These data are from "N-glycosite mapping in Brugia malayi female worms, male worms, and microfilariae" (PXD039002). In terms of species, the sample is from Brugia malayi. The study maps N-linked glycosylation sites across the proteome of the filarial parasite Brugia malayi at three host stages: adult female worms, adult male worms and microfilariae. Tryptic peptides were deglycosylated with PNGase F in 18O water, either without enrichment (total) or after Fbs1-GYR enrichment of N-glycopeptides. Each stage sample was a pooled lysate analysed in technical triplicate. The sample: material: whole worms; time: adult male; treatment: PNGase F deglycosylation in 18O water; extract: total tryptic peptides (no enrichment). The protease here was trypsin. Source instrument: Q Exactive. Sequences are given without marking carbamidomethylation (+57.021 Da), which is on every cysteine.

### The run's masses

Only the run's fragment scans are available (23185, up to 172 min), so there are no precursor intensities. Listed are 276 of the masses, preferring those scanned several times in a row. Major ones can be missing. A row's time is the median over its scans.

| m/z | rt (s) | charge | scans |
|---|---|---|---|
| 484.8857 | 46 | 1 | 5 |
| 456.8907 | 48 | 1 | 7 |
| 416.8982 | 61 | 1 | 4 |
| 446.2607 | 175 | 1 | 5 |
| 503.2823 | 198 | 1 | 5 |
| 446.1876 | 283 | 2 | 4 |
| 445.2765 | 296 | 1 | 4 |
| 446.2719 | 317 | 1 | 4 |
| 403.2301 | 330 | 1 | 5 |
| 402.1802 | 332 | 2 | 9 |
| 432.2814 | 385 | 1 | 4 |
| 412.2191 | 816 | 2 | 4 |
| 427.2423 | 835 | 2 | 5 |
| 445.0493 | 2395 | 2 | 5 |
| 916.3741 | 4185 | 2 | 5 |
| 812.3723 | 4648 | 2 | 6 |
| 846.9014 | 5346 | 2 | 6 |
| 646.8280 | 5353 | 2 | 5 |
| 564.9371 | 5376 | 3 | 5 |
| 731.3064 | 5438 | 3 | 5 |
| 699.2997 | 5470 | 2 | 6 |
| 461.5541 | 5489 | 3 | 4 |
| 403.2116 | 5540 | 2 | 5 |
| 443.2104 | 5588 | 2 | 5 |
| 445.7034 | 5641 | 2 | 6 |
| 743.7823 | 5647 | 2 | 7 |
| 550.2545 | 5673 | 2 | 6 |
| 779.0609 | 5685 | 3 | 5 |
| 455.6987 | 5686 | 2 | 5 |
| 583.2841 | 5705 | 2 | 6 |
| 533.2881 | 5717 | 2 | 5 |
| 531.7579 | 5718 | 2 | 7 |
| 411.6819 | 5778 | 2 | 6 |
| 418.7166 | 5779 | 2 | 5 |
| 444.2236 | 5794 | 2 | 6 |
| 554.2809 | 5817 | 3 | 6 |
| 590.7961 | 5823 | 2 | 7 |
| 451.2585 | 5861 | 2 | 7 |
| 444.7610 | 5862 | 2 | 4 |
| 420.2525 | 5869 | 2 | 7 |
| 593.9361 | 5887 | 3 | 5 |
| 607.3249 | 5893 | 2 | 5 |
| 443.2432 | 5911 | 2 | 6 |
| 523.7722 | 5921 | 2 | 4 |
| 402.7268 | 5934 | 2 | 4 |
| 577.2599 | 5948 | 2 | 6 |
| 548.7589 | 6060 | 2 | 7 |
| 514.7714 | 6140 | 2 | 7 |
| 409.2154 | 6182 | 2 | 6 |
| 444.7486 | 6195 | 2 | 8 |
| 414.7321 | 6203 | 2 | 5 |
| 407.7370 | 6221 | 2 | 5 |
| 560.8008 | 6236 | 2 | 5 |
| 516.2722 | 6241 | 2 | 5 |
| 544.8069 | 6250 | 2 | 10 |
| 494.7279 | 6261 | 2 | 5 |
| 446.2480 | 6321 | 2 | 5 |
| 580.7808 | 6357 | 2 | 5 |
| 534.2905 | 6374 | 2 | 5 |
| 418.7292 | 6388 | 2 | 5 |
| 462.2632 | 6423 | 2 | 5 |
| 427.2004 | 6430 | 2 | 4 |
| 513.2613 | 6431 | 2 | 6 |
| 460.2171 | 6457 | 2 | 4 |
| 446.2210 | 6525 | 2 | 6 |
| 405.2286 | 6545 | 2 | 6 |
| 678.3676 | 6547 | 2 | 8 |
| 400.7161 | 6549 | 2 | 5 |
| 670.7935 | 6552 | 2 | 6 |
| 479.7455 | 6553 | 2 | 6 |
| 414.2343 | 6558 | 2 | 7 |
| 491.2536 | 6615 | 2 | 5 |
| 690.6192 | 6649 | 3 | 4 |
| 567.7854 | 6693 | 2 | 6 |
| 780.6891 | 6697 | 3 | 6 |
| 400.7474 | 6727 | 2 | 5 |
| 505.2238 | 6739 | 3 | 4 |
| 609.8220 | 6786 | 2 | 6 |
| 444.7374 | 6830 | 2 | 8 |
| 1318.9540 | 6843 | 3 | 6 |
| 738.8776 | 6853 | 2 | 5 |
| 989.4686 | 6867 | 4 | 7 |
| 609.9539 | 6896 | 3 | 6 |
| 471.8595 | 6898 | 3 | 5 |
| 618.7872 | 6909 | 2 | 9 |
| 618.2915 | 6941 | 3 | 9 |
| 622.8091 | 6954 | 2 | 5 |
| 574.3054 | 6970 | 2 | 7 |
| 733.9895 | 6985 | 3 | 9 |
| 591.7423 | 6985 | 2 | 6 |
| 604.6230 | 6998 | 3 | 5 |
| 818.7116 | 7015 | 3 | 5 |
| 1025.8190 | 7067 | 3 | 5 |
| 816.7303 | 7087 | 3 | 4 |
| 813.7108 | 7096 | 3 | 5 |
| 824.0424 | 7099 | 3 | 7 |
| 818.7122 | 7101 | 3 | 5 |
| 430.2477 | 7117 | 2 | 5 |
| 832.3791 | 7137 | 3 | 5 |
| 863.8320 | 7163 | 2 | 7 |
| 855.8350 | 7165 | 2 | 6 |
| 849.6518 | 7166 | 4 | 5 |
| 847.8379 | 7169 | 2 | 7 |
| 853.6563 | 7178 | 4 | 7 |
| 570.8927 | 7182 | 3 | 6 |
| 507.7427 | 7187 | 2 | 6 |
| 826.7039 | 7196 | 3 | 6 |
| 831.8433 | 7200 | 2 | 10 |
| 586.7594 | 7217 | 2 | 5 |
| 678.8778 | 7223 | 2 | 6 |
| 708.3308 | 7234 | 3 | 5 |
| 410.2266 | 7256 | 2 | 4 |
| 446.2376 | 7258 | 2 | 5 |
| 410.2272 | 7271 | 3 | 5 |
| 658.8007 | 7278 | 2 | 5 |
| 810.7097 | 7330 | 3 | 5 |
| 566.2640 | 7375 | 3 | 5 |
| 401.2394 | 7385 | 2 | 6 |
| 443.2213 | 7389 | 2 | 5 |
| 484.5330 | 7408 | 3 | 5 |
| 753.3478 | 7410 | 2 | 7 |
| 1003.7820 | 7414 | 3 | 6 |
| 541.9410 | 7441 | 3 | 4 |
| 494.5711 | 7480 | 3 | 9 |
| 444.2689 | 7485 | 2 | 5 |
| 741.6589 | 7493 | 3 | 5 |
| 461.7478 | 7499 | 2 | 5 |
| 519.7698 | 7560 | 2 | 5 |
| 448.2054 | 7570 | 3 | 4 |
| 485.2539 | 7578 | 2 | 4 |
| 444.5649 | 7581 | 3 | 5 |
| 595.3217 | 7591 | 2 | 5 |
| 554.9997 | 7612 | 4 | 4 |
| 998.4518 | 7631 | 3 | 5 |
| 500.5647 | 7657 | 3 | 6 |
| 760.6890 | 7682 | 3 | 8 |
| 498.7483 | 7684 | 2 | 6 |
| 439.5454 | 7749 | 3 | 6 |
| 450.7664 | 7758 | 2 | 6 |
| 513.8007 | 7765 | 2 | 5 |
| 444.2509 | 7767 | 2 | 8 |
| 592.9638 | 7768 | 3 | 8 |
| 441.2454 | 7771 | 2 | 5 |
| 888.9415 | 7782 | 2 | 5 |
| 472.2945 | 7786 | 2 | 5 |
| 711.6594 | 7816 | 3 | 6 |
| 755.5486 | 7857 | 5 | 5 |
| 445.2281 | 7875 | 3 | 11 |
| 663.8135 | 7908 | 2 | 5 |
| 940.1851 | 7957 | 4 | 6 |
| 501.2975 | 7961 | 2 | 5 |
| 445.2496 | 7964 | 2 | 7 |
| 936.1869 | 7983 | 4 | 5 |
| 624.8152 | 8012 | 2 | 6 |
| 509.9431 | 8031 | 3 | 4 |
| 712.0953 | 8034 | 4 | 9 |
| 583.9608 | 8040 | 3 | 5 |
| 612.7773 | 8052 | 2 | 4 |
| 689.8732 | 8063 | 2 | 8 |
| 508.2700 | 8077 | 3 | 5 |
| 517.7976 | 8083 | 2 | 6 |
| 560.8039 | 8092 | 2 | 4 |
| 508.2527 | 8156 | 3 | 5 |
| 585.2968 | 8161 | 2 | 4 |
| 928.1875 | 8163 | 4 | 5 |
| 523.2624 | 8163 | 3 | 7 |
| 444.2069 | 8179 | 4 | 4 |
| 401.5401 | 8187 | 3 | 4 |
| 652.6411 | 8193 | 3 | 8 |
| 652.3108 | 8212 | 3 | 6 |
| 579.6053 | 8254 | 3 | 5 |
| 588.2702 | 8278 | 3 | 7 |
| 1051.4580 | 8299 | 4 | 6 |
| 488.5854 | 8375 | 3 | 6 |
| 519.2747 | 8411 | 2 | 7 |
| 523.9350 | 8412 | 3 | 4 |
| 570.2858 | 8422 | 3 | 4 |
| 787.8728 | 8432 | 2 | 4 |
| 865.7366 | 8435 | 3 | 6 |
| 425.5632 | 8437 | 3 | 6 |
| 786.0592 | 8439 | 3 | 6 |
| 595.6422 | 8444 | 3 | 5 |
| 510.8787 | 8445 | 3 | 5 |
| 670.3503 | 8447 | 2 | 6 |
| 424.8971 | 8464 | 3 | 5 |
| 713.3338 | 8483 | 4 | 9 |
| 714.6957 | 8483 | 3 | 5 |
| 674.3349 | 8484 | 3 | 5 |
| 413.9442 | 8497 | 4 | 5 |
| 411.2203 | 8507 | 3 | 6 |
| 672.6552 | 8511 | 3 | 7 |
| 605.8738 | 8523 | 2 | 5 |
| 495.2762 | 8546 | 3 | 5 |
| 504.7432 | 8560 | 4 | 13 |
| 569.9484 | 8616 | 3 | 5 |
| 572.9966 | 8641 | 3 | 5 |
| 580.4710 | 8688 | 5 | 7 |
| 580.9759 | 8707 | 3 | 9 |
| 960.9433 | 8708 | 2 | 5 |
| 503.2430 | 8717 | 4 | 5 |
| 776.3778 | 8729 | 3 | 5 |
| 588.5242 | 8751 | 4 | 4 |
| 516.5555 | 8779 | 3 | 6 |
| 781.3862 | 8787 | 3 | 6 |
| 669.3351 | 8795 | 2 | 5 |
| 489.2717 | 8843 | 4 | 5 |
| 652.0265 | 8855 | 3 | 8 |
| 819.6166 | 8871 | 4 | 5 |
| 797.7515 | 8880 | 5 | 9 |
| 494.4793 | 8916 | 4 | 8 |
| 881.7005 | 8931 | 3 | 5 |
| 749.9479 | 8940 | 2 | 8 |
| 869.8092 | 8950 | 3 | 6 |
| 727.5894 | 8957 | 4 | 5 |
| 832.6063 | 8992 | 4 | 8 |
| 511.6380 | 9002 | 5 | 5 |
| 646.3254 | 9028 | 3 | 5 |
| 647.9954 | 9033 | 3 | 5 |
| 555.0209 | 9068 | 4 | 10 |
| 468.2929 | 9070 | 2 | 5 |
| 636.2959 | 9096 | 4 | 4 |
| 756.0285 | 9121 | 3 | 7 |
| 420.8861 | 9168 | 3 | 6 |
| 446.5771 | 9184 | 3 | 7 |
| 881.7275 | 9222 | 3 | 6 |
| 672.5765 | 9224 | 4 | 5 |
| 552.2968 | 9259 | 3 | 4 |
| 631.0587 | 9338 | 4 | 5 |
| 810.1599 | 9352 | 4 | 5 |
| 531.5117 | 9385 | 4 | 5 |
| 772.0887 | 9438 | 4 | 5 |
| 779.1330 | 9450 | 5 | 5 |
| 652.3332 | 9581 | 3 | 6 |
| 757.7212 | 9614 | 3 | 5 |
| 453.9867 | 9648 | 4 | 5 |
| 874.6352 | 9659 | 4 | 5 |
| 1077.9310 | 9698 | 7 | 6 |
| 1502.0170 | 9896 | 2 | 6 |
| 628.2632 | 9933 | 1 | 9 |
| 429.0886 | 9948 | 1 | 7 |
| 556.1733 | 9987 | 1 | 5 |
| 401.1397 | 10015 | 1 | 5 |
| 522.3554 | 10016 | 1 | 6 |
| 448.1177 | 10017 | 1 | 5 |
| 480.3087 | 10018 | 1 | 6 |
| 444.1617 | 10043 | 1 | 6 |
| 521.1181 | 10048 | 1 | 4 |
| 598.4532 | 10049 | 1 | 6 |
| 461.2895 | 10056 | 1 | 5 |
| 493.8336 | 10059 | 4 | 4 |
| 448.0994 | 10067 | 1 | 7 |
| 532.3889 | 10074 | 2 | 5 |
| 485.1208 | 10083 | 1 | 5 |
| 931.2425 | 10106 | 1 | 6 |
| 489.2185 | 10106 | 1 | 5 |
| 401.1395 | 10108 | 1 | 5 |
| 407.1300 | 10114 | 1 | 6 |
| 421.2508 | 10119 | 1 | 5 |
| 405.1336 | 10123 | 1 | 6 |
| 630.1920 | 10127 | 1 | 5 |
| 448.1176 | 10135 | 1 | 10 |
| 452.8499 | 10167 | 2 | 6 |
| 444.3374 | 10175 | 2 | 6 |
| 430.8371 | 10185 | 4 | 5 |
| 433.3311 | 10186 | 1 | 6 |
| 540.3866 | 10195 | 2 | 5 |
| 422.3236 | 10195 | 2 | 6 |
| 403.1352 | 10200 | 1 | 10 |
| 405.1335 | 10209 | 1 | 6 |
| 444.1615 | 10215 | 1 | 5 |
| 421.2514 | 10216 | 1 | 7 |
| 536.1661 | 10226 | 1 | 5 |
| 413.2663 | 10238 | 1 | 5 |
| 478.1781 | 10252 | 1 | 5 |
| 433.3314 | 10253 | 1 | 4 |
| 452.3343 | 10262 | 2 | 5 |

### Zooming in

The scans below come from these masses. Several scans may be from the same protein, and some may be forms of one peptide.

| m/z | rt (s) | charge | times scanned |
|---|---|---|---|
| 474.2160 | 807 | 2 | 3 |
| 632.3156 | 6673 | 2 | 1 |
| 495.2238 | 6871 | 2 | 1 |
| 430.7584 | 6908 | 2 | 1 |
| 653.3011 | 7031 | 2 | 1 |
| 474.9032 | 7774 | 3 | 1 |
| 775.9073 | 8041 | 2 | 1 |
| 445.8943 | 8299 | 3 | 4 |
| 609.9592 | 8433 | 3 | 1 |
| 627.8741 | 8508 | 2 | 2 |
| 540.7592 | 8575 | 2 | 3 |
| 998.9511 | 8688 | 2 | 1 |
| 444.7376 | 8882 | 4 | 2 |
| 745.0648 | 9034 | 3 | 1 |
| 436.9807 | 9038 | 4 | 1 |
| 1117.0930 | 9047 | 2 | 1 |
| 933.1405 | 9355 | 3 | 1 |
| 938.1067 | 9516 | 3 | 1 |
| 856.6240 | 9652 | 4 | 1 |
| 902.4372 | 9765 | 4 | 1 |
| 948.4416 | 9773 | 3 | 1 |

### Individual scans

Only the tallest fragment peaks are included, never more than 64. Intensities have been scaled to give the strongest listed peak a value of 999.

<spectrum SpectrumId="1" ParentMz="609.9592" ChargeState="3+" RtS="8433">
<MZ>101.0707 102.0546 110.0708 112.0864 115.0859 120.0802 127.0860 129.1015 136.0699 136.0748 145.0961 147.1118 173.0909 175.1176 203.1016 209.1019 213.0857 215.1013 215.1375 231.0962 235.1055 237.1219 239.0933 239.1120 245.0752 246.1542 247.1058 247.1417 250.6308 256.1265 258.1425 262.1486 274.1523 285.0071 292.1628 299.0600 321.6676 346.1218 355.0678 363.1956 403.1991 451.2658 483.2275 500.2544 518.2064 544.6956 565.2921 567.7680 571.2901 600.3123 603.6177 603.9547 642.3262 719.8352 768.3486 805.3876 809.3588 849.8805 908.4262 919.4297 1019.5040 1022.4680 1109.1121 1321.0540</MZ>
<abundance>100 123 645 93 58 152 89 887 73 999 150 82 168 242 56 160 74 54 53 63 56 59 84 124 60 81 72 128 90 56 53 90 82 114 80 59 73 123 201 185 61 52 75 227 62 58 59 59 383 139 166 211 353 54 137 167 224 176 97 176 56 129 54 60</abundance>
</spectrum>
Proposed sequence: KYTATEDVNYAAHTSR selected as M+1
Confidence: confident
Ions assigned: imm. E 102.0546; imm. H 110.0708; imm. R-NH3 112.0864; imm. Y 136.0748; internal TA-CO 145.0961; internal TA 173.0909; y1 175.1176; internal TE-CO 203.1016; internal AH 209.1019; internal TE-H2O 213.0857; internal DV 215.1013; internal TE 231.0962; internal YA 235.1055; internal HT 239.1120; internal ED 245.0752; y4 2+ 250.6308; y2 262.1486; b2-H2O 274.1523; b2 292.1628; y6 2+ 321.6676; internal TED 346.1218; y3 363.1956; y7 2+ 403.1991; y4-NH3 483.2275; y4 500.2544; b5 565.2921; y5 571.2901; prec-H2O 3+ 603.6177; prec-H2O 3+ iso1 603.9547; y6 642.3262; y14 2+ 768.3486; y7 805.3876; b7 809.3588; y15 2+ 849.8805; b8 908.4262; y8 919.4297; b9 1022.4680

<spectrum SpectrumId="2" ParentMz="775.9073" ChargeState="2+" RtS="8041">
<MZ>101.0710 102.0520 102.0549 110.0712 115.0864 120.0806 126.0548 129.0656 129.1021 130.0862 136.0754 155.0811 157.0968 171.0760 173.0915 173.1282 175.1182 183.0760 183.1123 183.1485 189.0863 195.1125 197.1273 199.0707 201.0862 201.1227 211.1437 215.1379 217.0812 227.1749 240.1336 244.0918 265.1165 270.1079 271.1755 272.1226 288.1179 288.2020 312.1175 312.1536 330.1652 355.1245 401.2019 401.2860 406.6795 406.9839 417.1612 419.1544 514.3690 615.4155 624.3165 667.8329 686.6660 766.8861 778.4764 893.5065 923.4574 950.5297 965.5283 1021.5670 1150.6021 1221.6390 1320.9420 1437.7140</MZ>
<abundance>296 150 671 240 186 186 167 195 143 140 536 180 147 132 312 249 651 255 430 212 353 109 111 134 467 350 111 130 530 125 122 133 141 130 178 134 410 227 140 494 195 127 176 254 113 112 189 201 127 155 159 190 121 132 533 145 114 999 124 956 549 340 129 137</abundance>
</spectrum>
Proposed sequence: ISEAEAGDYTIIIR
Confidence: confident
Ions assigned: internal AG-CO 101.0710; imm. E 102.0549; internal AG 129.0656; imm. Y 136.0754; internal EA-CO 173.0915; a2 173.1282; y1 175.1182; internal EA-H2O 183.0760; b2-H2O 183.1123; internal SE-CO 189.0863; internal TI-H2O 197.1273; internal SE-H2O 199.0707; internal EA 201.0862; b2 201.1227; internal TI 215.1379; internal SE 217.0812; internal II 227.1749; internal AGD 244.0918; internal YT 265.1165; internal SEA-H2O 270.1079; y2-NH3 271.1755; internal AEA 272.1226; internal SEA 288.1179; y2 288.2020; b3-H2O 312.1536; b3 330.1652; b4 401.2019; y3 401.2860; internal SEAE 417.1612; y4 514.3690; y5 615.4155; y6 778.4764; y7 893.5065; y8 950.5297; y9 1021.5670; y10 1150.6021; y11 1221.6390; y13 1437.7140

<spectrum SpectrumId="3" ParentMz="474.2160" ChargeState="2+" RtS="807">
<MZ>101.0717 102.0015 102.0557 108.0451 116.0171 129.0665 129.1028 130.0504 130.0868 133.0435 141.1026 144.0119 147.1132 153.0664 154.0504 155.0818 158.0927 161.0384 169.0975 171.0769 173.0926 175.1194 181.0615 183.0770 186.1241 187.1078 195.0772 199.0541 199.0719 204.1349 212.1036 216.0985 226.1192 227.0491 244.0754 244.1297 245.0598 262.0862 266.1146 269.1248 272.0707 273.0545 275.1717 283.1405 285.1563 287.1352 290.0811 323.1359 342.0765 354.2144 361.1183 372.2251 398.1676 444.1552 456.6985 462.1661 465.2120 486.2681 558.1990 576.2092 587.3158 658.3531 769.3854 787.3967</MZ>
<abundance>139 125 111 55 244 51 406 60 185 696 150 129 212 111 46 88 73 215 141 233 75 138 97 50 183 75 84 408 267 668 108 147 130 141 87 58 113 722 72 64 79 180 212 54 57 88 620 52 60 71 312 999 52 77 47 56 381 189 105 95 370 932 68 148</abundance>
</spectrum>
Proposed sequence: CEATNPAGK
Confidence: confident
Ions assigned: internal AG-CO 101.0717; imm. E 102.0557; internal AG 129.0665; y1-H2O 129.1028; y1-NH3 130.0868; a1 133.0435; internal PA-CO 141.1026; y1 147.1132; internal AT-H2O 155.0818; internal PA 169.0975; internal AT 173.0926; y2-H2O 186.1241; y2-NH3 187.1078; y2 204.1349; internal NP 212.1036; internal TN 216.0985; internal PAG 226.1192; a2 262.0862; internal ATN-H2O 269.1248; b2-H2O 272.0707; y3 275.1717; internal NPA 283.1405; y6-H2O 2+ 285.1563; internal ATN 287.1352; b2 290.0811; y4-H2O 354.2144; b3 361.1183; y4 372.2251; b4-H2O 444.1552; b4 462.1661; prec-H2O 2+ 465.2120; y5 486.2681; b5-H2O 558.1990; b5 576.2092; y6 587.3158; y7 658.3531; y8-H2O 769.3854; y8 787.3967

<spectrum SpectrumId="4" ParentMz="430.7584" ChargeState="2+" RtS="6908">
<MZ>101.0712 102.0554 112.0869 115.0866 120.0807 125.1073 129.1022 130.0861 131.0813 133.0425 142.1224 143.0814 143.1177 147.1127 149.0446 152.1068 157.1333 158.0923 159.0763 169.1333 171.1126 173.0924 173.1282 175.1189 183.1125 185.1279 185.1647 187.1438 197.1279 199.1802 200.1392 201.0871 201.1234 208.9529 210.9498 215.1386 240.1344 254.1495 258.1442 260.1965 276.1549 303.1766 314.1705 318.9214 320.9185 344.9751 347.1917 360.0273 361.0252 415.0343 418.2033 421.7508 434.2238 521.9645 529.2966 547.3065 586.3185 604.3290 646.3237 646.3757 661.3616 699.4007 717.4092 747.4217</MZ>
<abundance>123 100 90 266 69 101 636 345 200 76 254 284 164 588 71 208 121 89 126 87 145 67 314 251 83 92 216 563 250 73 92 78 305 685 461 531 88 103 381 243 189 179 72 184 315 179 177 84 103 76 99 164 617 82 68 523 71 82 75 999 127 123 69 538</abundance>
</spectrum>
Proposed sequence: LTVISAEK
Confidence: confident
Ions assigned: imm. E 102.0554; y1-H2O 129.1022; y1-NH3 130.0861; internal SA-CO 131.0813; y1 147.1127; internal SA 159.0763; internal AE-CO 173.0924; internal TV-CO 173.1282; internal TV-H2O 183.1125; a2 187.1438; b2-H2O 197.1279; internal AE 201.0871; internal TV 201.1234; b2 215.1386; y2-H2O 258.1442; y2 276.1549; y3 347.1917; prec-H2O 2+ 421.7508; y4 434.2238; y5-H2O 529.2966; y5 547.3065; y6 646.3757; y7 747.4217

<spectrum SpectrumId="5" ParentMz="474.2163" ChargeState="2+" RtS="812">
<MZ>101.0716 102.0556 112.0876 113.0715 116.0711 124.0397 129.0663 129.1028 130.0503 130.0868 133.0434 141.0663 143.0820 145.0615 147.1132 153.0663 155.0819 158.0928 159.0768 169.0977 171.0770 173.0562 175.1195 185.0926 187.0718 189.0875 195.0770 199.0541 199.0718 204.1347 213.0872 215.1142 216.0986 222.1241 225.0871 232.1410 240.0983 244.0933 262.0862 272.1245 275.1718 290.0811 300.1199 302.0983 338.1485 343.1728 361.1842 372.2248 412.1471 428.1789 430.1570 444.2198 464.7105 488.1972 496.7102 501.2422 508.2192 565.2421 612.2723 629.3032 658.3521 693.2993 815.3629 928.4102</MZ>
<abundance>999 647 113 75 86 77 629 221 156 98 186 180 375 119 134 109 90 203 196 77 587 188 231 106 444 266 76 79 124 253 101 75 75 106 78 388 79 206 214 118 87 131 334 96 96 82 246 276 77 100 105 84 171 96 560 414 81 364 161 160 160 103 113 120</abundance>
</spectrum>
The same precursor as scan 3 and at about the same time. The peaks in common include that scan's b2, y1, y2, y3, y4 and y7.
Proposed sequence: CEATNPAGK
Confidence: fairly confident
Ions assigned: imm. E 102.0556; y1-H2O 129.1028; y1-NH3 130.0868; a1 133.0434; y1 147.1132; y2 204.1347; a2 262.0862; y3 275.1718; b2 290.0811; y4 372.2248; y7 658.3521

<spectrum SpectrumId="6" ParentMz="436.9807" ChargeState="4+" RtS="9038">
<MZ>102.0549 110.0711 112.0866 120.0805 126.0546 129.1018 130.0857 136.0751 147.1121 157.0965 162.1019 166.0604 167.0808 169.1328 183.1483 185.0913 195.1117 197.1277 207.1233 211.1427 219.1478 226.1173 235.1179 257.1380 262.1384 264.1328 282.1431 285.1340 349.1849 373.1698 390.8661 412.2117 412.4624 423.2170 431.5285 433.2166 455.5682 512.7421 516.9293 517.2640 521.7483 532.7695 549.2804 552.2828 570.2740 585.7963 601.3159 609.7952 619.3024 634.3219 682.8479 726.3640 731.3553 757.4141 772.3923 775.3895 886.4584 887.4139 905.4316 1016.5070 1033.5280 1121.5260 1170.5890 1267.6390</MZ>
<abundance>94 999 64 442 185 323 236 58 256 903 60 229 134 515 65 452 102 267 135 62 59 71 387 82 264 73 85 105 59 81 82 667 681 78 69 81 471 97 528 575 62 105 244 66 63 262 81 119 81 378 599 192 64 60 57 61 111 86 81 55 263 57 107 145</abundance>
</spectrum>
Proposed sequence: VPPSPPHFERPLEDK
Confidence: confident
Ions assigned: imm. E 102.0549; imm. H 110.0711; imm. R-NH3 112.0866; imm. F 120.0805; y1-H2O 129.1018; y1-NH3 130.0857; y1 147.1121; internal PS-CO 157.0965; internal PS-H2O 167.0808; a2 169.1328; internal PL-CO 183.1483; internal PS 185.0913; internal PP 195.1117; b2 197.1277; internal PH-CO 207.1233; internal PL 211.1427; internal PH 235.1179; internal HF-CO 257.1380; y2 262.1384; internal PPS-H2O 264.1328; internal PPS 282.1431; internal HF 285.1340; y3-H2O 373.1698; y9 3+ 390.8661; y14 4+ 412.2117; y14 4+ iso1 412.4624; y10 3+ 423.2170; internal FER 433.2166; y11 3+ 455.5682; y13 3+ 516.9293; y8 2+ 517.2640; y14 3+ 549.2804; internal HFER 570.2740; y9 2+ 585.7963; y5 601.3159; y10 2+ 634.3219; y11 2+ 682.8479; y12 2+ 726.3640; y6 757.4141; y7 886.4584; y8-NH3 1016.5070; y8 1033.5280; y9 1170.5890; y10 1267.6390

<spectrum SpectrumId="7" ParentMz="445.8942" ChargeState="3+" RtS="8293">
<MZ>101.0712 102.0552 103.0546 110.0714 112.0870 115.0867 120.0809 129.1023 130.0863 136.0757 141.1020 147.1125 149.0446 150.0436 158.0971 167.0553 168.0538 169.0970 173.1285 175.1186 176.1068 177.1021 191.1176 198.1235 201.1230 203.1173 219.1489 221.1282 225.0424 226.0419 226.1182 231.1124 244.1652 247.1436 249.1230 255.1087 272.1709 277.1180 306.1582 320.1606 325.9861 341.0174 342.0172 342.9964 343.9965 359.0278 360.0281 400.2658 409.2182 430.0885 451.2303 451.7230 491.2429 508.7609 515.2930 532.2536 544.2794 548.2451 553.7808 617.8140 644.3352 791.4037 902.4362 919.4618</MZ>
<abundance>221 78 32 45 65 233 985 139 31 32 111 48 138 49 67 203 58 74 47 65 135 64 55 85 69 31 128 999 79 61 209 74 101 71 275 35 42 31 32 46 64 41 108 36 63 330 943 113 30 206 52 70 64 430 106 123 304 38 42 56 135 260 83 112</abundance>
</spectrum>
Proposed sequence: TFAPQFEDRPK
Confidence: confident
Ions assigned: imm. Q 101.0712; imm. E 102.0552; imm. R-NH3 112.0870; imm. F 120.0809; y1-H2O 129.1023; y1-NH3 130.0863; internal AP-CO 141.1020; y1 147.1125; internal AP 169.0970; internal PQ-CO 198.1235; a2 221.1282; internal PQ 226.1182; b2-H2O 231.1124; y2 244.1652; b2 249.1230; internal FE 277.1180; b3 320.1606; y3 400.2658; y7-H2O 2+ 451.2303; y7-NH3 2+ 451.7230; y8 2+ 508.7609; y4 515.2930; y9 2+ 544.2794; internal FEDR 548.2451; y10 2+ 617.8140; y5 644.3352; y6 791.4037; y7-NH3 902.4362; y7 919.4618

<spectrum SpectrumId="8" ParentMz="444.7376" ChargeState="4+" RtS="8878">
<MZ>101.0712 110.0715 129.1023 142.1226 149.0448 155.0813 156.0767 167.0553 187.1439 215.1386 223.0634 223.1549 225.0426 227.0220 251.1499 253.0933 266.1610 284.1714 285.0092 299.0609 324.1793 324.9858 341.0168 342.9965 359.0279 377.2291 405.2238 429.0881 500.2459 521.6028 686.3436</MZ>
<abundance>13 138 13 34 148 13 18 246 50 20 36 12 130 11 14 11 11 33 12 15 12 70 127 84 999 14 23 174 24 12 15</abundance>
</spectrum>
Proposed sequence: ITPGIHLETQSVTDHK
Confidence: fairly confident
Ions assigned: imm. Q 101.0712; imm. H 110.0715; y1-H2O 129.1023; a2 187.1439; b2 215.1386; y2-H2O 266.1610; y2 284.1714; y4 500.2459; y6 686.3436

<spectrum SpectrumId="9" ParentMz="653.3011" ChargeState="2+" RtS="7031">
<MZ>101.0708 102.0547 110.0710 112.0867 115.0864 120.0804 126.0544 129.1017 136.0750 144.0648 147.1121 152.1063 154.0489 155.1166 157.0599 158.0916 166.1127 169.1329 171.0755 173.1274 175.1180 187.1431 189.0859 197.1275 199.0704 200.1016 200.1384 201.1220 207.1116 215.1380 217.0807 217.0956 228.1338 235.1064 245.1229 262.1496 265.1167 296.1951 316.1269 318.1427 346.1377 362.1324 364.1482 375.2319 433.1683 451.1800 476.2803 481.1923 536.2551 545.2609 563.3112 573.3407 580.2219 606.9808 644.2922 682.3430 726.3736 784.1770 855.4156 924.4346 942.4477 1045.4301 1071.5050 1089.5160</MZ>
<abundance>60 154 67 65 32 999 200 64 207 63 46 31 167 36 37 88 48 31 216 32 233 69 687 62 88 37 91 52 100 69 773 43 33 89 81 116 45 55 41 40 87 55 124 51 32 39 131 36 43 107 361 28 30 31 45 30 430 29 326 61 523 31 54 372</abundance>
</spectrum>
Proposed sequence: SEFSEYSTISR
Confidence: confident
Ions assigned: imm. E 102.0547; imm. R-NH3 112.0867; imm. F 120.0804; imm. Y 136.0750; y1-NH3 158.0916; internal IS-CO 173.1274; y1 175.1180; internal TI-CO 187.1431; a2 189.0859; internal TI-H2O 197.1275; b2-H2O 199.0704; internal IS 201.1220; internal FS-CO 207.1116; internal TI 215.1380; b2 217.0807; internal FS-H2O 217.0956; internal FS 235.1064; y2-NH3 245.1229; y2 262.1496; b3-H2O 346.1377; b3 364.1482; y3 375.2319; b4-H2O 433.1683; b4 451.1800; y4 476.2803; internal EYST 481.1923; y9-H2O 2+ 536.2551; y9 2+ 545.2609; y5 563.3112; b5 580.2219; prec-H2O 2+ 644.2922; y6 726.3736; y7 855.4156; y8-H2O 924.4346; y8 942.4477; y9-H2O 1071.5050; y9 1089.5160

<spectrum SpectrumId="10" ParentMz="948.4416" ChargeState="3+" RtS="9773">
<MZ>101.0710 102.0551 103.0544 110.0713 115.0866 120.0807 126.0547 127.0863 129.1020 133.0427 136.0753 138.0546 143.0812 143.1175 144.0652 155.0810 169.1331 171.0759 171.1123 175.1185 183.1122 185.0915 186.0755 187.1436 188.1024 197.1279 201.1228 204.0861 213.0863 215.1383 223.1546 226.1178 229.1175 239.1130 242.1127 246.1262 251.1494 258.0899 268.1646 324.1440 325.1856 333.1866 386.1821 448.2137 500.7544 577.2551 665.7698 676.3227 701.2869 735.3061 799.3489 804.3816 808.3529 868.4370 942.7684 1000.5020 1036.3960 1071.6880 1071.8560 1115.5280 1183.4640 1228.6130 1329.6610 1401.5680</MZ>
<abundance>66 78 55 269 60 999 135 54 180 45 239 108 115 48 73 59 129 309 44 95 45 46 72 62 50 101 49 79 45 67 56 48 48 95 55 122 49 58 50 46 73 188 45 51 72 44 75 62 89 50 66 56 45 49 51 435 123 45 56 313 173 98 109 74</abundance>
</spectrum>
Proposed sequence: HTFYADEDGFFALTIDPVQVEDTGR
Confidence: confident
Ions assigned: imm. Q 101.0710; imm. E 102.0551; imm. H 110.0713; imm. F 120.0807; imm. Y 136.0753; internal PV-CO 169.1331; y1 175.1185; internal DP-CO 185.0915; internal LT-CO 187.1436; internal PV 197.1279; internal ID-CO 201.1228; internal DP 213.0863; internal LT 215.1383; internal ID 229.1175; b2 239.1130; internal PVQ 325.1856; y3 333.1866; b3 386.1821; y4 448.2137; y9 2+ 500.7544; y5 577.2551; b11 2+ 665.7698; y6 676.3227; b12 2+ 701.2869; b6 735.3061; b14-H2O 2+ 799.3489; y7 804.3816; b14 2+ 808.3529; prec-NH3 3+ 942.7684; y9 1000.5020; b9 1036.3960; y10 1115.5280; b10 1183.4640; y11 1228.6130; y12 1329.6610; b12 1401.5680

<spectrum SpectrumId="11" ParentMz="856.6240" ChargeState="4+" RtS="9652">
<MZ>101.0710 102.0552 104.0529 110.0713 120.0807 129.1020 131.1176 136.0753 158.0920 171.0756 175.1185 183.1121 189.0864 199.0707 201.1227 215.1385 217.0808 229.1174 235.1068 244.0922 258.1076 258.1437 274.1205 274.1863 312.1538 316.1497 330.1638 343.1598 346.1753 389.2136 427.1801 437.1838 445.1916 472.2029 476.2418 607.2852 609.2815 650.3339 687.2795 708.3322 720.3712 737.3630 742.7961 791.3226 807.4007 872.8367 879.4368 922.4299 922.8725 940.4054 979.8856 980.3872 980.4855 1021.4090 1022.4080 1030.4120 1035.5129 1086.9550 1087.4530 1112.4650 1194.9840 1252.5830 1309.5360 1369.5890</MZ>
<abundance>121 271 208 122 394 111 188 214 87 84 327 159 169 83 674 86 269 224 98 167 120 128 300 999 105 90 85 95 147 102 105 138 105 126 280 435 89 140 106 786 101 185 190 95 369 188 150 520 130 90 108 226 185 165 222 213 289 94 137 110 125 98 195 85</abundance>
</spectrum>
Proposed sequence: DINEMKEHDEQDMEVDTISELDVTMSDVR
Confidence: confident
Ions assigned: imm. Q 101.0710; imm. E 102.0552; imm. M 104.0529; imm. H 110.0713; y1-NH3 158.0920; y1 175.1185; internal DT-CO 189.0864; internal DT-H2O 199.0707; a2 201.1227; internal TI 215.1385; internal DT 217.0808; b2 229.1174; internal NE 244.0922; internal EQ 258.1076; internal KE 258.1437; y2 274.1863; internal DTI-H2O 312.1538; internal VDT 316.1497; internal DTI 330.1638; b3 343.1598; y3 389.2136; internal EVDT 445.1916; b4 472.2029; y4 476.2418; y5 607.2852; b17 3+ 687.2795; y6 708.3322; b12 2+ 742.7961; y7 807.4007; b14 2+ 872.8367; y8 922.4299; b16 2+ 979.8856; b16 2+ iso1 980.3872; b17-H2O 2+ 1021.4090; b17 2+ 1030.4120; y9 1035.5129; b18 2+ 1086.9550; b18 2+ iso1 1087.4530; b9 1112.4650; b20 2+ 1194.9840
Probable second peptide in the scan: LCYVALDFEQEM(+15.99)ATAASSSSLEK (3+, m/z 856.06): b2 274.1205; b3 437.1838; y6 650.3339; b6 720.3712; y7 737.3630; y9 879.4368; y10 980.4855

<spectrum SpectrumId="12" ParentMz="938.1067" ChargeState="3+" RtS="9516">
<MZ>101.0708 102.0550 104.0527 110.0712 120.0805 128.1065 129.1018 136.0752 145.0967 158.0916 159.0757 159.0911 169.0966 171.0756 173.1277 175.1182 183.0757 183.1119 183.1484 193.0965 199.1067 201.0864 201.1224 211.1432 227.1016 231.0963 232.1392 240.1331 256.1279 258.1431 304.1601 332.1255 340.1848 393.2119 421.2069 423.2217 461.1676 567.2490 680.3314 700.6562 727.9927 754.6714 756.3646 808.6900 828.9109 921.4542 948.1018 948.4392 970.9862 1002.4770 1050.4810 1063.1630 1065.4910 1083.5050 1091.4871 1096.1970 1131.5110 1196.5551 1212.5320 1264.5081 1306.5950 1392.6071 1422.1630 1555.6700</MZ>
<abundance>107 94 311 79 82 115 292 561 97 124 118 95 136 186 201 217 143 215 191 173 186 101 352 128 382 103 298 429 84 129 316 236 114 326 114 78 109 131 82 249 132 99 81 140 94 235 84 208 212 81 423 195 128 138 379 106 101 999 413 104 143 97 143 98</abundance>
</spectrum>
Proposed sequence: VTGYPLPEITWYKDDQMLNEDER
Confidence: fairly confident
Ions assigned: imm. Q 101.0708; imm. E 102.0550; imm. M 104.0527; imm. Y 136.0752; y1-NH3 158.0916; imm. W 159.0911; a2 173.1277; y1 175.1182; b2-H2O 183.1119; b2 201.1224; b3-H2O 240.1331; b3 258.1431; y2 304.1601; internal LPE 340.1848; a4 393.2119; b4 421.2069; y17 2+ 1091.4871; y19 2+ 1196.5551; y10 1264.5081; y21 2+ 1306.5950; y11 1392.6071; y12 1555.6700

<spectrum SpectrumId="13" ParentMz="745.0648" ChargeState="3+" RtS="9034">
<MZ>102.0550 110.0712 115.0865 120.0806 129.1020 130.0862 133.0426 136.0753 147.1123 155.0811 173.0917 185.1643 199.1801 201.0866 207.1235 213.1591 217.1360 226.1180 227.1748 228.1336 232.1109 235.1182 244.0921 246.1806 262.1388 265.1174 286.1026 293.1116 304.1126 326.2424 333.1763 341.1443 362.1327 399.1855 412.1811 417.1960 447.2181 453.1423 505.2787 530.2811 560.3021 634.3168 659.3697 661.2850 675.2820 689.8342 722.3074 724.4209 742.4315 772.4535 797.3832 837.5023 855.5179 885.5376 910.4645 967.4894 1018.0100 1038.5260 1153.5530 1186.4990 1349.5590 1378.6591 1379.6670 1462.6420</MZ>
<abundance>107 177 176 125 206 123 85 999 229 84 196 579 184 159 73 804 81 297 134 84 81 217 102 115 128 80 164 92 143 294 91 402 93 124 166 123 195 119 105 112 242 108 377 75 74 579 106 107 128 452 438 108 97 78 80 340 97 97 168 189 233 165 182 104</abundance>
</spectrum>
Proposed sequence: VLIISDTLPQDAGIYECVVK
Confidence: confident
Ions assigned: imm. E 102.0550; y1-H2O 129.1020; y1-NH3 130.0862; imm. C(cam) 133.0426; imm. Y 136.0753; y1 147.1123; a2 185.1643; internal LI-CO 199.1801; b2 213.1591; internal PQ 226.1180; internal LI 227.1748; internal QD 244.0921; y2 246.1806; internal YE-CO 265.1174; internal SDT-H2O 286.1026; internal YE 293.1116; internal SDT 304.1126; b3 326.2424; internal PQD 341.1443; internal PQDA 412.1811; internal ISDT 417.1960; internal YEC 453.1423; y4 505.2787; y5 634.3168; y12 2+ 689.8342; b7-H2O 724.4209; b7 742.4315; y6 797.3832; b8-H2O 837.5023; b8 855.5179; y7 910.4645; y8 967.4894; y9 1038.5260; y10 1153.5530; y12 1378.6591; y12 iso1 1379.6670

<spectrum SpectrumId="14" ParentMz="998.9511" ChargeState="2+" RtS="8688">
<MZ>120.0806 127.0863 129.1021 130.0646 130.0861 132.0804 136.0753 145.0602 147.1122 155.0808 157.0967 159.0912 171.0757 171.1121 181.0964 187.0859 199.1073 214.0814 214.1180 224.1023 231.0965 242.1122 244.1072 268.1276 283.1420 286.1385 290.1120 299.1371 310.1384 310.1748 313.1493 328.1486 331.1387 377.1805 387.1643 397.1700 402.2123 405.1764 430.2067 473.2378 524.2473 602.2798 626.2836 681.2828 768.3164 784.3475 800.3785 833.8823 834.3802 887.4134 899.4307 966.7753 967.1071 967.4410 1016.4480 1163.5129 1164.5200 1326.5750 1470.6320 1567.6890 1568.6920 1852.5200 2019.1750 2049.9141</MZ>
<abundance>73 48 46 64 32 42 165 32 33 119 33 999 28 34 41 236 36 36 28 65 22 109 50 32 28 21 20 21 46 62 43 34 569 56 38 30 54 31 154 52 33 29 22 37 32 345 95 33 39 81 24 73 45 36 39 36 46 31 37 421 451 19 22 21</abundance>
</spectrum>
Proposed sequence: SGWVPGSYFESPTEYYK
Confidence: confident
Ions assigned: imm. F 120.0806; internal PG-CO 127.0863; y1-H2O 129.1021; y1-NH3 130.0861; imm. Y 136.0753; b2 145.0602; y1 147.1122; internal PG 155.0808; imm. W 159.0912; internal PT-CO 171.1121; internal PT-H2O 181.0964; internal PT 199.1073; internal PGS-H2O 224.1023; internal TE 231.0965; internal PGS 242.1122; internal GW 244.1072; internal SPT-H2O 268.1276; internal SPT 286.1385; internal PTE-H2O 310.1384; y2 310.1748; internal PTE 328.1486; b3 331.1387; a4 402.2123; internal PGSY 405.1764; b4 430.2067; y3 473.2378; y4 602.2798; internal PGSYFE 681.2828; y13 2+ 784.3475; y6 800.3785; y14 2+ 833.8823; b8 834.3802; y7 887.4134; y8 1016.4480; y9 1163.5129; y9 iso1 1164.5200; y10 1326.5750; y12 1470.6320; y13 1567.6890; y13 iso1 1568.6920

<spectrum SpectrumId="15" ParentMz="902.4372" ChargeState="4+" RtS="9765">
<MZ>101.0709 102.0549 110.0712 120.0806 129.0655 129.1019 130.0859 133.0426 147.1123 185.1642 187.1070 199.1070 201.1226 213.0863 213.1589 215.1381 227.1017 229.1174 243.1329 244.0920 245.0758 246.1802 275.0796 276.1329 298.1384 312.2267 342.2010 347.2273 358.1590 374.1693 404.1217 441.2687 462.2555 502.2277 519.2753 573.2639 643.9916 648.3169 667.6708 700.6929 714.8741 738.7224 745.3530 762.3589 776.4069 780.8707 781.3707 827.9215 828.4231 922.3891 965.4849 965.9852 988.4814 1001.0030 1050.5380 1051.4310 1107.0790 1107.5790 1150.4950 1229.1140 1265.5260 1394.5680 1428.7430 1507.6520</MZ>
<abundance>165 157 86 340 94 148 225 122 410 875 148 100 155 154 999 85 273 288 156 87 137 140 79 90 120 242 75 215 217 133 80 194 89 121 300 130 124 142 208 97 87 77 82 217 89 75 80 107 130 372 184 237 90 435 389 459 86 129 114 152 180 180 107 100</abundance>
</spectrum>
Proposed sequence: LVVEPDPDKNHIAPEFQAVIEDVECNEGDTVK
Confidence: confident
Ions assigned: imm. Q 101.0709; imm. E 102.0549; imm. H 110.0712; imm. F 120.0806; y1-H2O 129.1019; y1-NH3 130.0859; imm. C(cam) 133.0426; y1 147.1123; a2 185.1642; internal EP-CO 199.1070; internal TV 201.1226; internal PD 213.0863; b2 213.1589; internal IE-CO 215.1381; internal EP 227.1017; internal VE 229.1174; internal IE 243.1329; internal NE 244.0920; internal ED 245.0758; y2 246.1802; internal CN 275.0796; internal FQ 276.1329; internal APE 298.1384; b3 312.2267; internal VIE 342.2010; y3 347.2273; internal IED 358.1590; internal PEF 374.1693; internal ECN 404.1217; b4 441.2687; y4 462.2555; internal PEFQ 502.2277; y5 519.2753; internal PEFQA 573.2639; b17 3+ 643.9916; y6 648.3169; b18 3+ 667.6708; b19 3+ 700.6929; b13 2+ 714.8741; y7 762.3589; b15 2+ 827.9215; b15 2+ iso1 828.4231; y8 922.3891; b17 2+ 965.4849; b17 2+ iso1 965.9852; b18 2+ 1001.0030; b19 2+ 1050.5380; y9 1051.4310; b20 2+ 1107.0790; b20 2+ iso1 1107.5790; y10 1150.4950; b22 2+ 1229.1140; y11 1265.5260; y12 1394.5680; b13 1428.7430; y13 1507.6520

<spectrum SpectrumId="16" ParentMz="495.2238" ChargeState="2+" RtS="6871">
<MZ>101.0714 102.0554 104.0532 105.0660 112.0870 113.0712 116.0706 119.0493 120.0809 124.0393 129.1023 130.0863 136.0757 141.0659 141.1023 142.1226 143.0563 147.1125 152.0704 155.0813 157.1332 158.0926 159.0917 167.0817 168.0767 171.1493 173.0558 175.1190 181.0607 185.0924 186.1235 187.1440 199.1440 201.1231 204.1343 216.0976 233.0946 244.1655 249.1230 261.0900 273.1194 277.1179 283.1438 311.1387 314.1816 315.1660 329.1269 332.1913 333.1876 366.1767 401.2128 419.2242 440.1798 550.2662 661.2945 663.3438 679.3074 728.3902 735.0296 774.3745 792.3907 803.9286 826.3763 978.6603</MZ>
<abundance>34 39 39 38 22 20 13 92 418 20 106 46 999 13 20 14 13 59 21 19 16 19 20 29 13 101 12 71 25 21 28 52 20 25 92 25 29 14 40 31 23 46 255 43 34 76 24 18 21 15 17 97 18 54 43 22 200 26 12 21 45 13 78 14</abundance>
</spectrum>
Proposed sequence: YFEMSQGK
Confidence: confident
Ions assigned: imm. Q 101.0714; imm. E 102.0554; imm. M 104.0532; imm. F 120.0809; y1-H2O 129.1023; y1-NH3 130.0863; imm. Y 136.0757; y1 147.1125; y2-H2O 186.1235; y2 204.1343; internal SQ 216.0976; internal EM-CO 233.0946; internal FE-CO 249.1230; internal EM 261.0900; internal SQG 273.1194; internal FE 277.1179; a2 283.1438; b2 311.1387; y3-H2O 314.1816; y3-NH3 315.1660; y3 332.1913; y4-H2O 401.2128; y4 419.2242; b3 440.1798; y5 550.2662; y6-H2O 661.2945; y6 679.3074; y7 826.3763

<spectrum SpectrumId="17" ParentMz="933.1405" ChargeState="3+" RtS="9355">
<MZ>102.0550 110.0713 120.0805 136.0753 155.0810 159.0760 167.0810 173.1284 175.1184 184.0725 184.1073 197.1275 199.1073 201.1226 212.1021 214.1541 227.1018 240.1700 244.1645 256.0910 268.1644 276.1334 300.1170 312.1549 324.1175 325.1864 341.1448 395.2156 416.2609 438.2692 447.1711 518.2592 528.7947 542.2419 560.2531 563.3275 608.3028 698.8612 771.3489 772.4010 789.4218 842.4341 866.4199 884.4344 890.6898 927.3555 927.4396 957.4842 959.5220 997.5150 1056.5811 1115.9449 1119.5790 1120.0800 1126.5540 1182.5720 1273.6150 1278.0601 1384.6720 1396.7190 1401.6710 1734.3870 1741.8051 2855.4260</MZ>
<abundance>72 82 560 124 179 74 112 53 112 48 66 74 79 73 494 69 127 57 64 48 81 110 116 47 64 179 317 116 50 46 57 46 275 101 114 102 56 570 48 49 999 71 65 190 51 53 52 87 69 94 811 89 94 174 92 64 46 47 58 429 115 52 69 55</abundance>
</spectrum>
Proposed sequence: ISETEPNILEFQPNEPGIPEFQIR
Confidence: confident
Ions assigned: imm. E 102.0550; imm. F 120.0805; internal PG 155.0810; a2 173.1284; y1 175.1184; internal PN-CO 184.1073; internal EP-CO 199.1073; b2 201.1226; internal PN 212.1021; internal EP 227.1018; internal PGI 268.1644; internal FQ 276.1334; b3-H2O 312.1549; internal PNI 325.1864; internal EPN 341.1448; y6 2+ 395.2156; y3 416.2609; internal PNIL 438.2692; internal SETE 447.1711; internal LEFQ 518.2592; y9 2+ 528.7947; b5-H2O 542.2419; b5 560.2531; y4 563.3275; internal PNEPGI 608.3028; y12 2+ 698.8612; b7 771.3489; y6-NH3 772.4010; y6 789.4218; b8-H2O 866.4199; b8 884.4344; y16 2+ 957.4842; y8 959.5220; b9 997.5150; y9 1056.5811; y19 2+ 1119.5790; y19 2+ iso1 1120.0800; b10 1126.5540; b11 1273.6150; b12-NH3 1384.6720; y12 1396.7190; b12 1401.6710; b15 1741.8051

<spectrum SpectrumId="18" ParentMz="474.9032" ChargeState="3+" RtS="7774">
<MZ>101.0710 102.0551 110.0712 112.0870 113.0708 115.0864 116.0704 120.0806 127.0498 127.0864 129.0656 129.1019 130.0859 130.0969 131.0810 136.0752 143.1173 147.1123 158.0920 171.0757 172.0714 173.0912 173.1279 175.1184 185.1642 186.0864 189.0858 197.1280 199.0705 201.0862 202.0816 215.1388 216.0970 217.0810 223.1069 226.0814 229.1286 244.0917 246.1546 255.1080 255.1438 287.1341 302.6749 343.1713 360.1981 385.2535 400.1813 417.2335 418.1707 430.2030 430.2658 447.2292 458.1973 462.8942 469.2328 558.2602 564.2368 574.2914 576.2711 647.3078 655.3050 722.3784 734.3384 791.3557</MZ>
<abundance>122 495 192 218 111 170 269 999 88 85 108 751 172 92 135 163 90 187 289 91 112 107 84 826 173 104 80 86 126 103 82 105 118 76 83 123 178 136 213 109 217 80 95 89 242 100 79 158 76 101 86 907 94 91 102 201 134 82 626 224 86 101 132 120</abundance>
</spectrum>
Proposed sequence: IKNEFGSAESNAR
Confidence: confident
Ions assigned: imm. E 102.0551; imm. R-NH3 112.0870; imm. F 120.0806; y1-NH3 158.0920; internal AE-CO 173.0912; y1 175.1184; internal NA 186.0864; internal ES-CO 189.0858; internal ES-H2O 199.0705; internal AE 201.0862; internal SN 202.0816; internal GSA 216.0970; internal ES 217.0810; internal NE-H2O 226.0814; y2-NH3 229.1286; internal NE 244.0917; y2 246.1546; y3-NH3 343.1713; y3 360.1981; y4-NH3 430.2030; y4 447.2292; y5-H2O 558.2602; y5 576.2711; y6 647.3078; y12 2+ 655.3050; y7 734.3384; y8 791.3557

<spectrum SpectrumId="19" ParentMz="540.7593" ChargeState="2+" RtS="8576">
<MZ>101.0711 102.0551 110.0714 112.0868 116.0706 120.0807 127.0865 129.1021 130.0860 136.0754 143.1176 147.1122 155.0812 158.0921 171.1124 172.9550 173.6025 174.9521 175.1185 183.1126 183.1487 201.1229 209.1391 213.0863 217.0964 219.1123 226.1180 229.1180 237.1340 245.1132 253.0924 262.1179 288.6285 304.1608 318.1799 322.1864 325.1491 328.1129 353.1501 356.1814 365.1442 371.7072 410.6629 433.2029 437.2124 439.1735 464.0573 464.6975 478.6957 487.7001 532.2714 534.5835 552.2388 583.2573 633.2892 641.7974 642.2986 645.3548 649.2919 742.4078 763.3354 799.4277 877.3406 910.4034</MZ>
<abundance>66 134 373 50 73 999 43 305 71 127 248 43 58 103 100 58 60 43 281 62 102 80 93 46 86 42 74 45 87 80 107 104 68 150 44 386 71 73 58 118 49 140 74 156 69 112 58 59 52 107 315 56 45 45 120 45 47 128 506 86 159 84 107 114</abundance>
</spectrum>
Proposed sequence: GLFNPDDFR
Confidence: confident
Ions assigned: imm. R-NH3 112.0868; imm. F 120.0807; a2 143.1176; y1-NH3 158.0921; b2 171.1124; y1 175.1185; b3 318.1799; y2 322.1864; y5 2+ 325.1491; internal PDD 328.1129; y3 437.2124; y4 552.2388; y5 649.2919; y6 763.3354; y7 910.4034

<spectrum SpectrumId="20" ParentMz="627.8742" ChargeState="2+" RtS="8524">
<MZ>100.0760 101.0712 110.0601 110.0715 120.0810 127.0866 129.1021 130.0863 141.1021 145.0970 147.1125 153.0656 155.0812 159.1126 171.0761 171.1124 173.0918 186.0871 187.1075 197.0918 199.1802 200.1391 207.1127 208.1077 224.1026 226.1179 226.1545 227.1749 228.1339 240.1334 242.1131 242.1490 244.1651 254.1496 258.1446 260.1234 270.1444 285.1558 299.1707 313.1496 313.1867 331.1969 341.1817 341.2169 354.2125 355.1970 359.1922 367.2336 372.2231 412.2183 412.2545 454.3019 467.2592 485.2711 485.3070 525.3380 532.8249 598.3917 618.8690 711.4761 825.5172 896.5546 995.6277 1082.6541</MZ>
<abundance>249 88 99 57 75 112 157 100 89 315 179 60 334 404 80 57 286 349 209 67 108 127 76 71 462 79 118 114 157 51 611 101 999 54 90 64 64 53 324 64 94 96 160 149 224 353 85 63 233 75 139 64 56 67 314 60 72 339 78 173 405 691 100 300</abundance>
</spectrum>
Proposed sequence: ATSVANLLLQPK
Confidence: confident
Ions assigned: imm. Q 101.0712; y1-H2O 129.1021; y1-NH3 130.0863; a2 145.0970; y1 147.1125; b2-H2O 155.0812; internal SV-CO 159.1126; internal VA 171.1124; b2 173.0918; internal AN 186.0871; internal SV 187.1075; internal LL-CO 199.1802; internal NL-CO 200.1391; internal QP 226.1179; y2-H2O 226.1545; internal LL 227.1749; internal NL 228.1339; internal SVA-H2O 240.1334; b3-H2O 242.1131; internal LQ 242.1490; y2 244.1651; internal SVA 258.1446; b3 260.1234; internal VAN 285.1558; internal ANL 299.1707; a4 331.1969; b4-H2O 341.1817; internal NLL 341.2169; y3-H2O 354.2125; y3-NH3 355.1970; b4 359.1922; y3 372.2231; b5-H2O 412.2183; internal ANLL 412.2545; internal NLLL 454.3019; y4 485.3070; y10-H2O 2+ 532.8249; y5 598.3917; prec-H2O 2+ 618.8690; y6 711.4761; y7 825.5172; y8 896.5546; y9 995.6277; y10 1082.6541

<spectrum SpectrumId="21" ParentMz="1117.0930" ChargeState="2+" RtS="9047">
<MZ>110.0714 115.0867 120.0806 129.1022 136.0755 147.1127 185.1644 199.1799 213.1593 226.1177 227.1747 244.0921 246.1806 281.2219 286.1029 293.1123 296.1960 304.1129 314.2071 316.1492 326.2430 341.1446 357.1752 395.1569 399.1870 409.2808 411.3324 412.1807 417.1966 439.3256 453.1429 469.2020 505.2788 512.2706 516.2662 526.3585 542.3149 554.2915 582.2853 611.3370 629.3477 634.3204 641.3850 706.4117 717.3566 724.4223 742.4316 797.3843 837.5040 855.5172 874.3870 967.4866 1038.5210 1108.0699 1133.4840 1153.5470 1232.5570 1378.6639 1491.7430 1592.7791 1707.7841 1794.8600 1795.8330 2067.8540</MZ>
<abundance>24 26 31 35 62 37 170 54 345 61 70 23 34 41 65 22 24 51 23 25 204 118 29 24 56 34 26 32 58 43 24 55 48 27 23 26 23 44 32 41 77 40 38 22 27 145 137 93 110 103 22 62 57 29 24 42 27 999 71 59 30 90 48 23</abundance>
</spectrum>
Same neutral mass as scan 13, in a different charge state and at about the same time. The peaks in common include scan 13's y2, y4, y5, y6, y8, y9, y10 and y12.
Proposed sequence: VLIISDTLPQDAGIYECVVK
Confidence: confident
Ions assigned: y1-H2O 129.1022; imm. Y 136.0755; y1 147.1127; a2 185.1644; internal LI-CO 199.1799; b2 213.1593; internal PQ 226.1177; internal LI 227.1747; internal QD 244.0921; y2 246.1806; internal SDT-H2O 286.1029; internal YE 293.1123; internal IIS-H2O 296.1960; internal SDT 304.1129; internal IIS 314.2071; internal ISD 316.1492; b3 326.2430; internal PQD 341.1446; internal DAGI 357.1752; a4 411.3324; internal PQDA 412.1807; internal ISDT 417.1966; b4 439.3256; internal YEC 453.1429; internal PQDAG 469.2020; y4 505.2788; b5 526.3585; internal PQDAGI 582.2853; y5 634.3204; b6 641.3850; b7-H2O 724.4223; b7 742.4316; y6 797.3843; b8-H2O 837.5040; b8 855.5172; y8 967.4866; y9 1038.5210; y10 1153.5470; y12 1378.6639; y13 1491.7430; y16 1794.8600

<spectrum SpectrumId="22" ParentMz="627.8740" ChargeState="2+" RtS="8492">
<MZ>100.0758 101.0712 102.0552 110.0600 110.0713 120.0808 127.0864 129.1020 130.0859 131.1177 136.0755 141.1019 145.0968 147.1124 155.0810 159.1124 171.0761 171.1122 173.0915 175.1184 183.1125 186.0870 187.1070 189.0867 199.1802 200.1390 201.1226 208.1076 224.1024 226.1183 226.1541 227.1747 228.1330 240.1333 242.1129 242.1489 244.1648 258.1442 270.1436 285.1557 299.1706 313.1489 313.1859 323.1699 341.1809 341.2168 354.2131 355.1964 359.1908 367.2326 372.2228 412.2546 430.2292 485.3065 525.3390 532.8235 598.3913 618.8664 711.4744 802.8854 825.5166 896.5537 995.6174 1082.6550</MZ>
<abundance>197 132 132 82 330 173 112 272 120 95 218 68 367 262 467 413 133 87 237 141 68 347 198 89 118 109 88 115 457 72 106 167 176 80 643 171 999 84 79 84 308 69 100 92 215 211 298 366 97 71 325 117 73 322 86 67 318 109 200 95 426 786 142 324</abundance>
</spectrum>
The same precursor as scan 20. Shared peaks include scan 20's y3, y4, y5, y6, y7, y8, y9 and y10.
Proposed sequence: ATSVANLLLQPK
Confidence: confident
Ions assigned: imm. Q 101.0712; y1-H2O 129.1020; y1-NH3 130.0859; a2 145.0968; y1 147.1124; b2-H2O 155.0810; internal SV-CO 159.1124; internal TS-H2O 171.0761; internal VA 171.1122; b2 173.0915; internal AN 186.0870; internal SV 187.1070; internal TS 189.0867; internal LL-CO 199.1802; internal NL-CO 200.1390; internal QP 226.1183; y2-H2O 226.1541; internal LL 227.1747; internal NL 228.1330; internal SVA-H2O 240.1333; b3-H2O 242.1129; internal LQ 242.1489; y2 244.1648; internal SVA 258.1442; internal VAN 285.1557; internal ANL 299.1706; b4-H2O 341.1809; internal NLL 341.2168; y3-H2O 354.2131; y3-NH3 355.1964; b4 359.1908; y3 372.2228; internal ANLL 412.2546; b5 430.2292; y4 485.3065; y10-H2O 2+ 532.8235; y5 598.3913; prec-H2O 2+ 618.8664; y6 711.4744; y7 825.5166; y8 896.5537; y9 995.6174; y10 1082.6550

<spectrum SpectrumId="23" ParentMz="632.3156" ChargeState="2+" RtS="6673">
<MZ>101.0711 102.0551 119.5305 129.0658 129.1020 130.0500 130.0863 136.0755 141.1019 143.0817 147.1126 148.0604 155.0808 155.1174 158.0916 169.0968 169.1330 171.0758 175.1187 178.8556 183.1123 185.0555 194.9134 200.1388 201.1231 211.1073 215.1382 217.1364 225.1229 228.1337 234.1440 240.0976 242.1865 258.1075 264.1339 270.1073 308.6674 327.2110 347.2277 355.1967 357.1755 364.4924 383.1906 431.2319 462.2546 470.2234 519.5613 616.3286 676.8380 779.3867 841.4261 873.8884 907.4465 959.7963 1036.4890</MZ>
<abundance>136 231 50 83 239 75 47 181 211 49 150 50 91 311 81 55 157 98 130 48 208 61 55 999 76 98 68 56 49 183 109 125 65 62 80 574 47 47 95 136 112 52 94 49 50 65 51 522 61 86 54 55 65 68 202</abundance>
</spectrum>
Proposed sequence: NIEQYPGDLSK
Confidence: confident
Ions assigned: imm. Q 101.0711; imm. E 102.0551; y1-H2O 129.1020; y1-NH3 130.0863; imm. Y 136.0755; y1 147.1126; internal PG 155.0808; internal LS-H2O 183.1123; a2 200.1388; internal LS 201.1231; b2-NH3 211.1073; b2 228.1337; y2 234.1440; internal EQ-H2O 240.0976; internal EQ 258.1075; internal PGD 270.1073; y6 2+ 308.6674; y3 347.2277; b3 357.1755; internal PGDL 383.1906; y4 462.2546; internal PGDLS 470.2234; y6 616.3286; y7 779.3867; y8 907.4465; y9 1036.4890

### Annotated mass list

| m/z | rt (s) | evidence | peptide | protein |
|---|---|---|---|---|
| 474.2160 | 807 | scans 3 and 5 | CEATNPAGK | Bma-ketn-1 |
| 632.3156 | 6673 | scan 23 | NIEQYPGDLSK | Immunoglobulin I-set domain containing protein (A0A4E9FFJ6) |
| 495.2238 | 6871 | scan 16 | YFEMSQGK | Bma-ketn-1 |
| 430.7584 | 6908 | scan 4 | LTVISAEK | Immunoglobulin I-set domain containing protein (A0A4E9FFJ6) |
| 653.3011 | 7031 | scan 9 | SEFSEYSTISR | Immunoglobulin I-set domain containing protein (A0A4E9FFJ6) |
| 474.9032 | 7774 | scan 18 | IKNEFGSAESNAR | Immunoglobulin I-set domain containing protein (A0A4E9FFJ6) |
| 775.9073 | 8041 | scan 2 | ISEAEAGDYTIIIR | Bma-ketn-1 |
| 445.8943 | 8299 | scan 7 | TFAPQFEDRPK | Immunoglobulin I-set domain containing protein (A0A4E9FFJ6) |
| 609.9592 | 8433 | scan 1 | KYTATEDVNYAAHTSR selected as M+1 | Immunoglobulin I-set domain containing protein (A0A4E9FFJ6) |
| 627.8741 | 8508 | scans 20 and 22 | ATSVANLLLQPK | Bma-ketn-1 |
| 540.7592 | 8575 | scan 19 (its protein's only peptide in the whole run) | GLFNPDDFR | bma-vha-9 (rests on one peptide) |
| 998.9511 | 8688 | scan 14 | SGWVPGSYFESPTEYYK | Immunoglobulin I-set domain containing protein (A0A4E9FFJ6) |
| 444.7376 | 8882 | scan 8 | ITPGIHLETQSVTDHK | Immunoglobulin I-set domain containing protein (A0A4E9FFJ6) |
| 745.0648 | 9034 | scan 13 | VLIISDTLPQDAGIYECVVK | Bma-ketn-1 |
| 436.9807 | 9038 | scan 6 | VPPSPPHFERPLEDK | Immunoglobulin I-set domain containing protein (A0A4E9FFJ6) |
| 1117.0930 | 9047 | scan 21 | VLIISDTLPQDAGIYECVVK | Bma-ketn-1 |
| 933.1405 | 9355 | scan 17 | ISETEPNILEFQPNEPGIPEFQIR | Immunoglobulin I-set domain containing protein (A0A4E9FFJ6) |
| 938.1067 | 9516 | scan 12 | VTGYPLPEITWYKDDQMLNEDER | Immunoglobulin I-set domain containing protein (A0A4E9FFJ6) |
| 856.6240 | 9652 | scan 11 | DINEMKEHDEQDMEVDTISELDVTMSDVR | Immunoglobulin I-set domain containing protein (A0A4E9FFJ6) |
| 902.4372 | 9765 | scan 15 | LVVEPDPDKNHIAPEFQAVIEDVECNEGDTVK | Immunoglobulin I-set domain containing protein (A0A4E9FFJ6) |
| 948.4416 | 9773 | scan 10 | HTFYADEDGFFALTIDPVQVEDTGR | Immunoglobulin I-set domain containing protein (A0A4E9FFJ6) |

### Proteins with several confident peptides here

- Scans 1, 4, 6, 7, 8, 9, 10, 11, 12, 14, 15, 17, 18 and 23: 14 peptides of Immunoglobulin I-set domain containing protein (Bm2092, A0A4E9FFJ6). These scans cover residues 20-35, 116-132, 339-349, 409-432, 449-488, 562-609, 713-757, 830-844, 981-996, 1025-1032 and 1130-1140 of its 7570 residues.
- Scans 2, 3, 5, 13, 16, 20, 21 and 22: 5 peptides of Prion-like-, putative (Bma-ketn-1, A0A4E9FQM8). These scans cover residues 4622-4641, 4718-4725, 4745-4765 and 4867-4880 of its 4897 residues.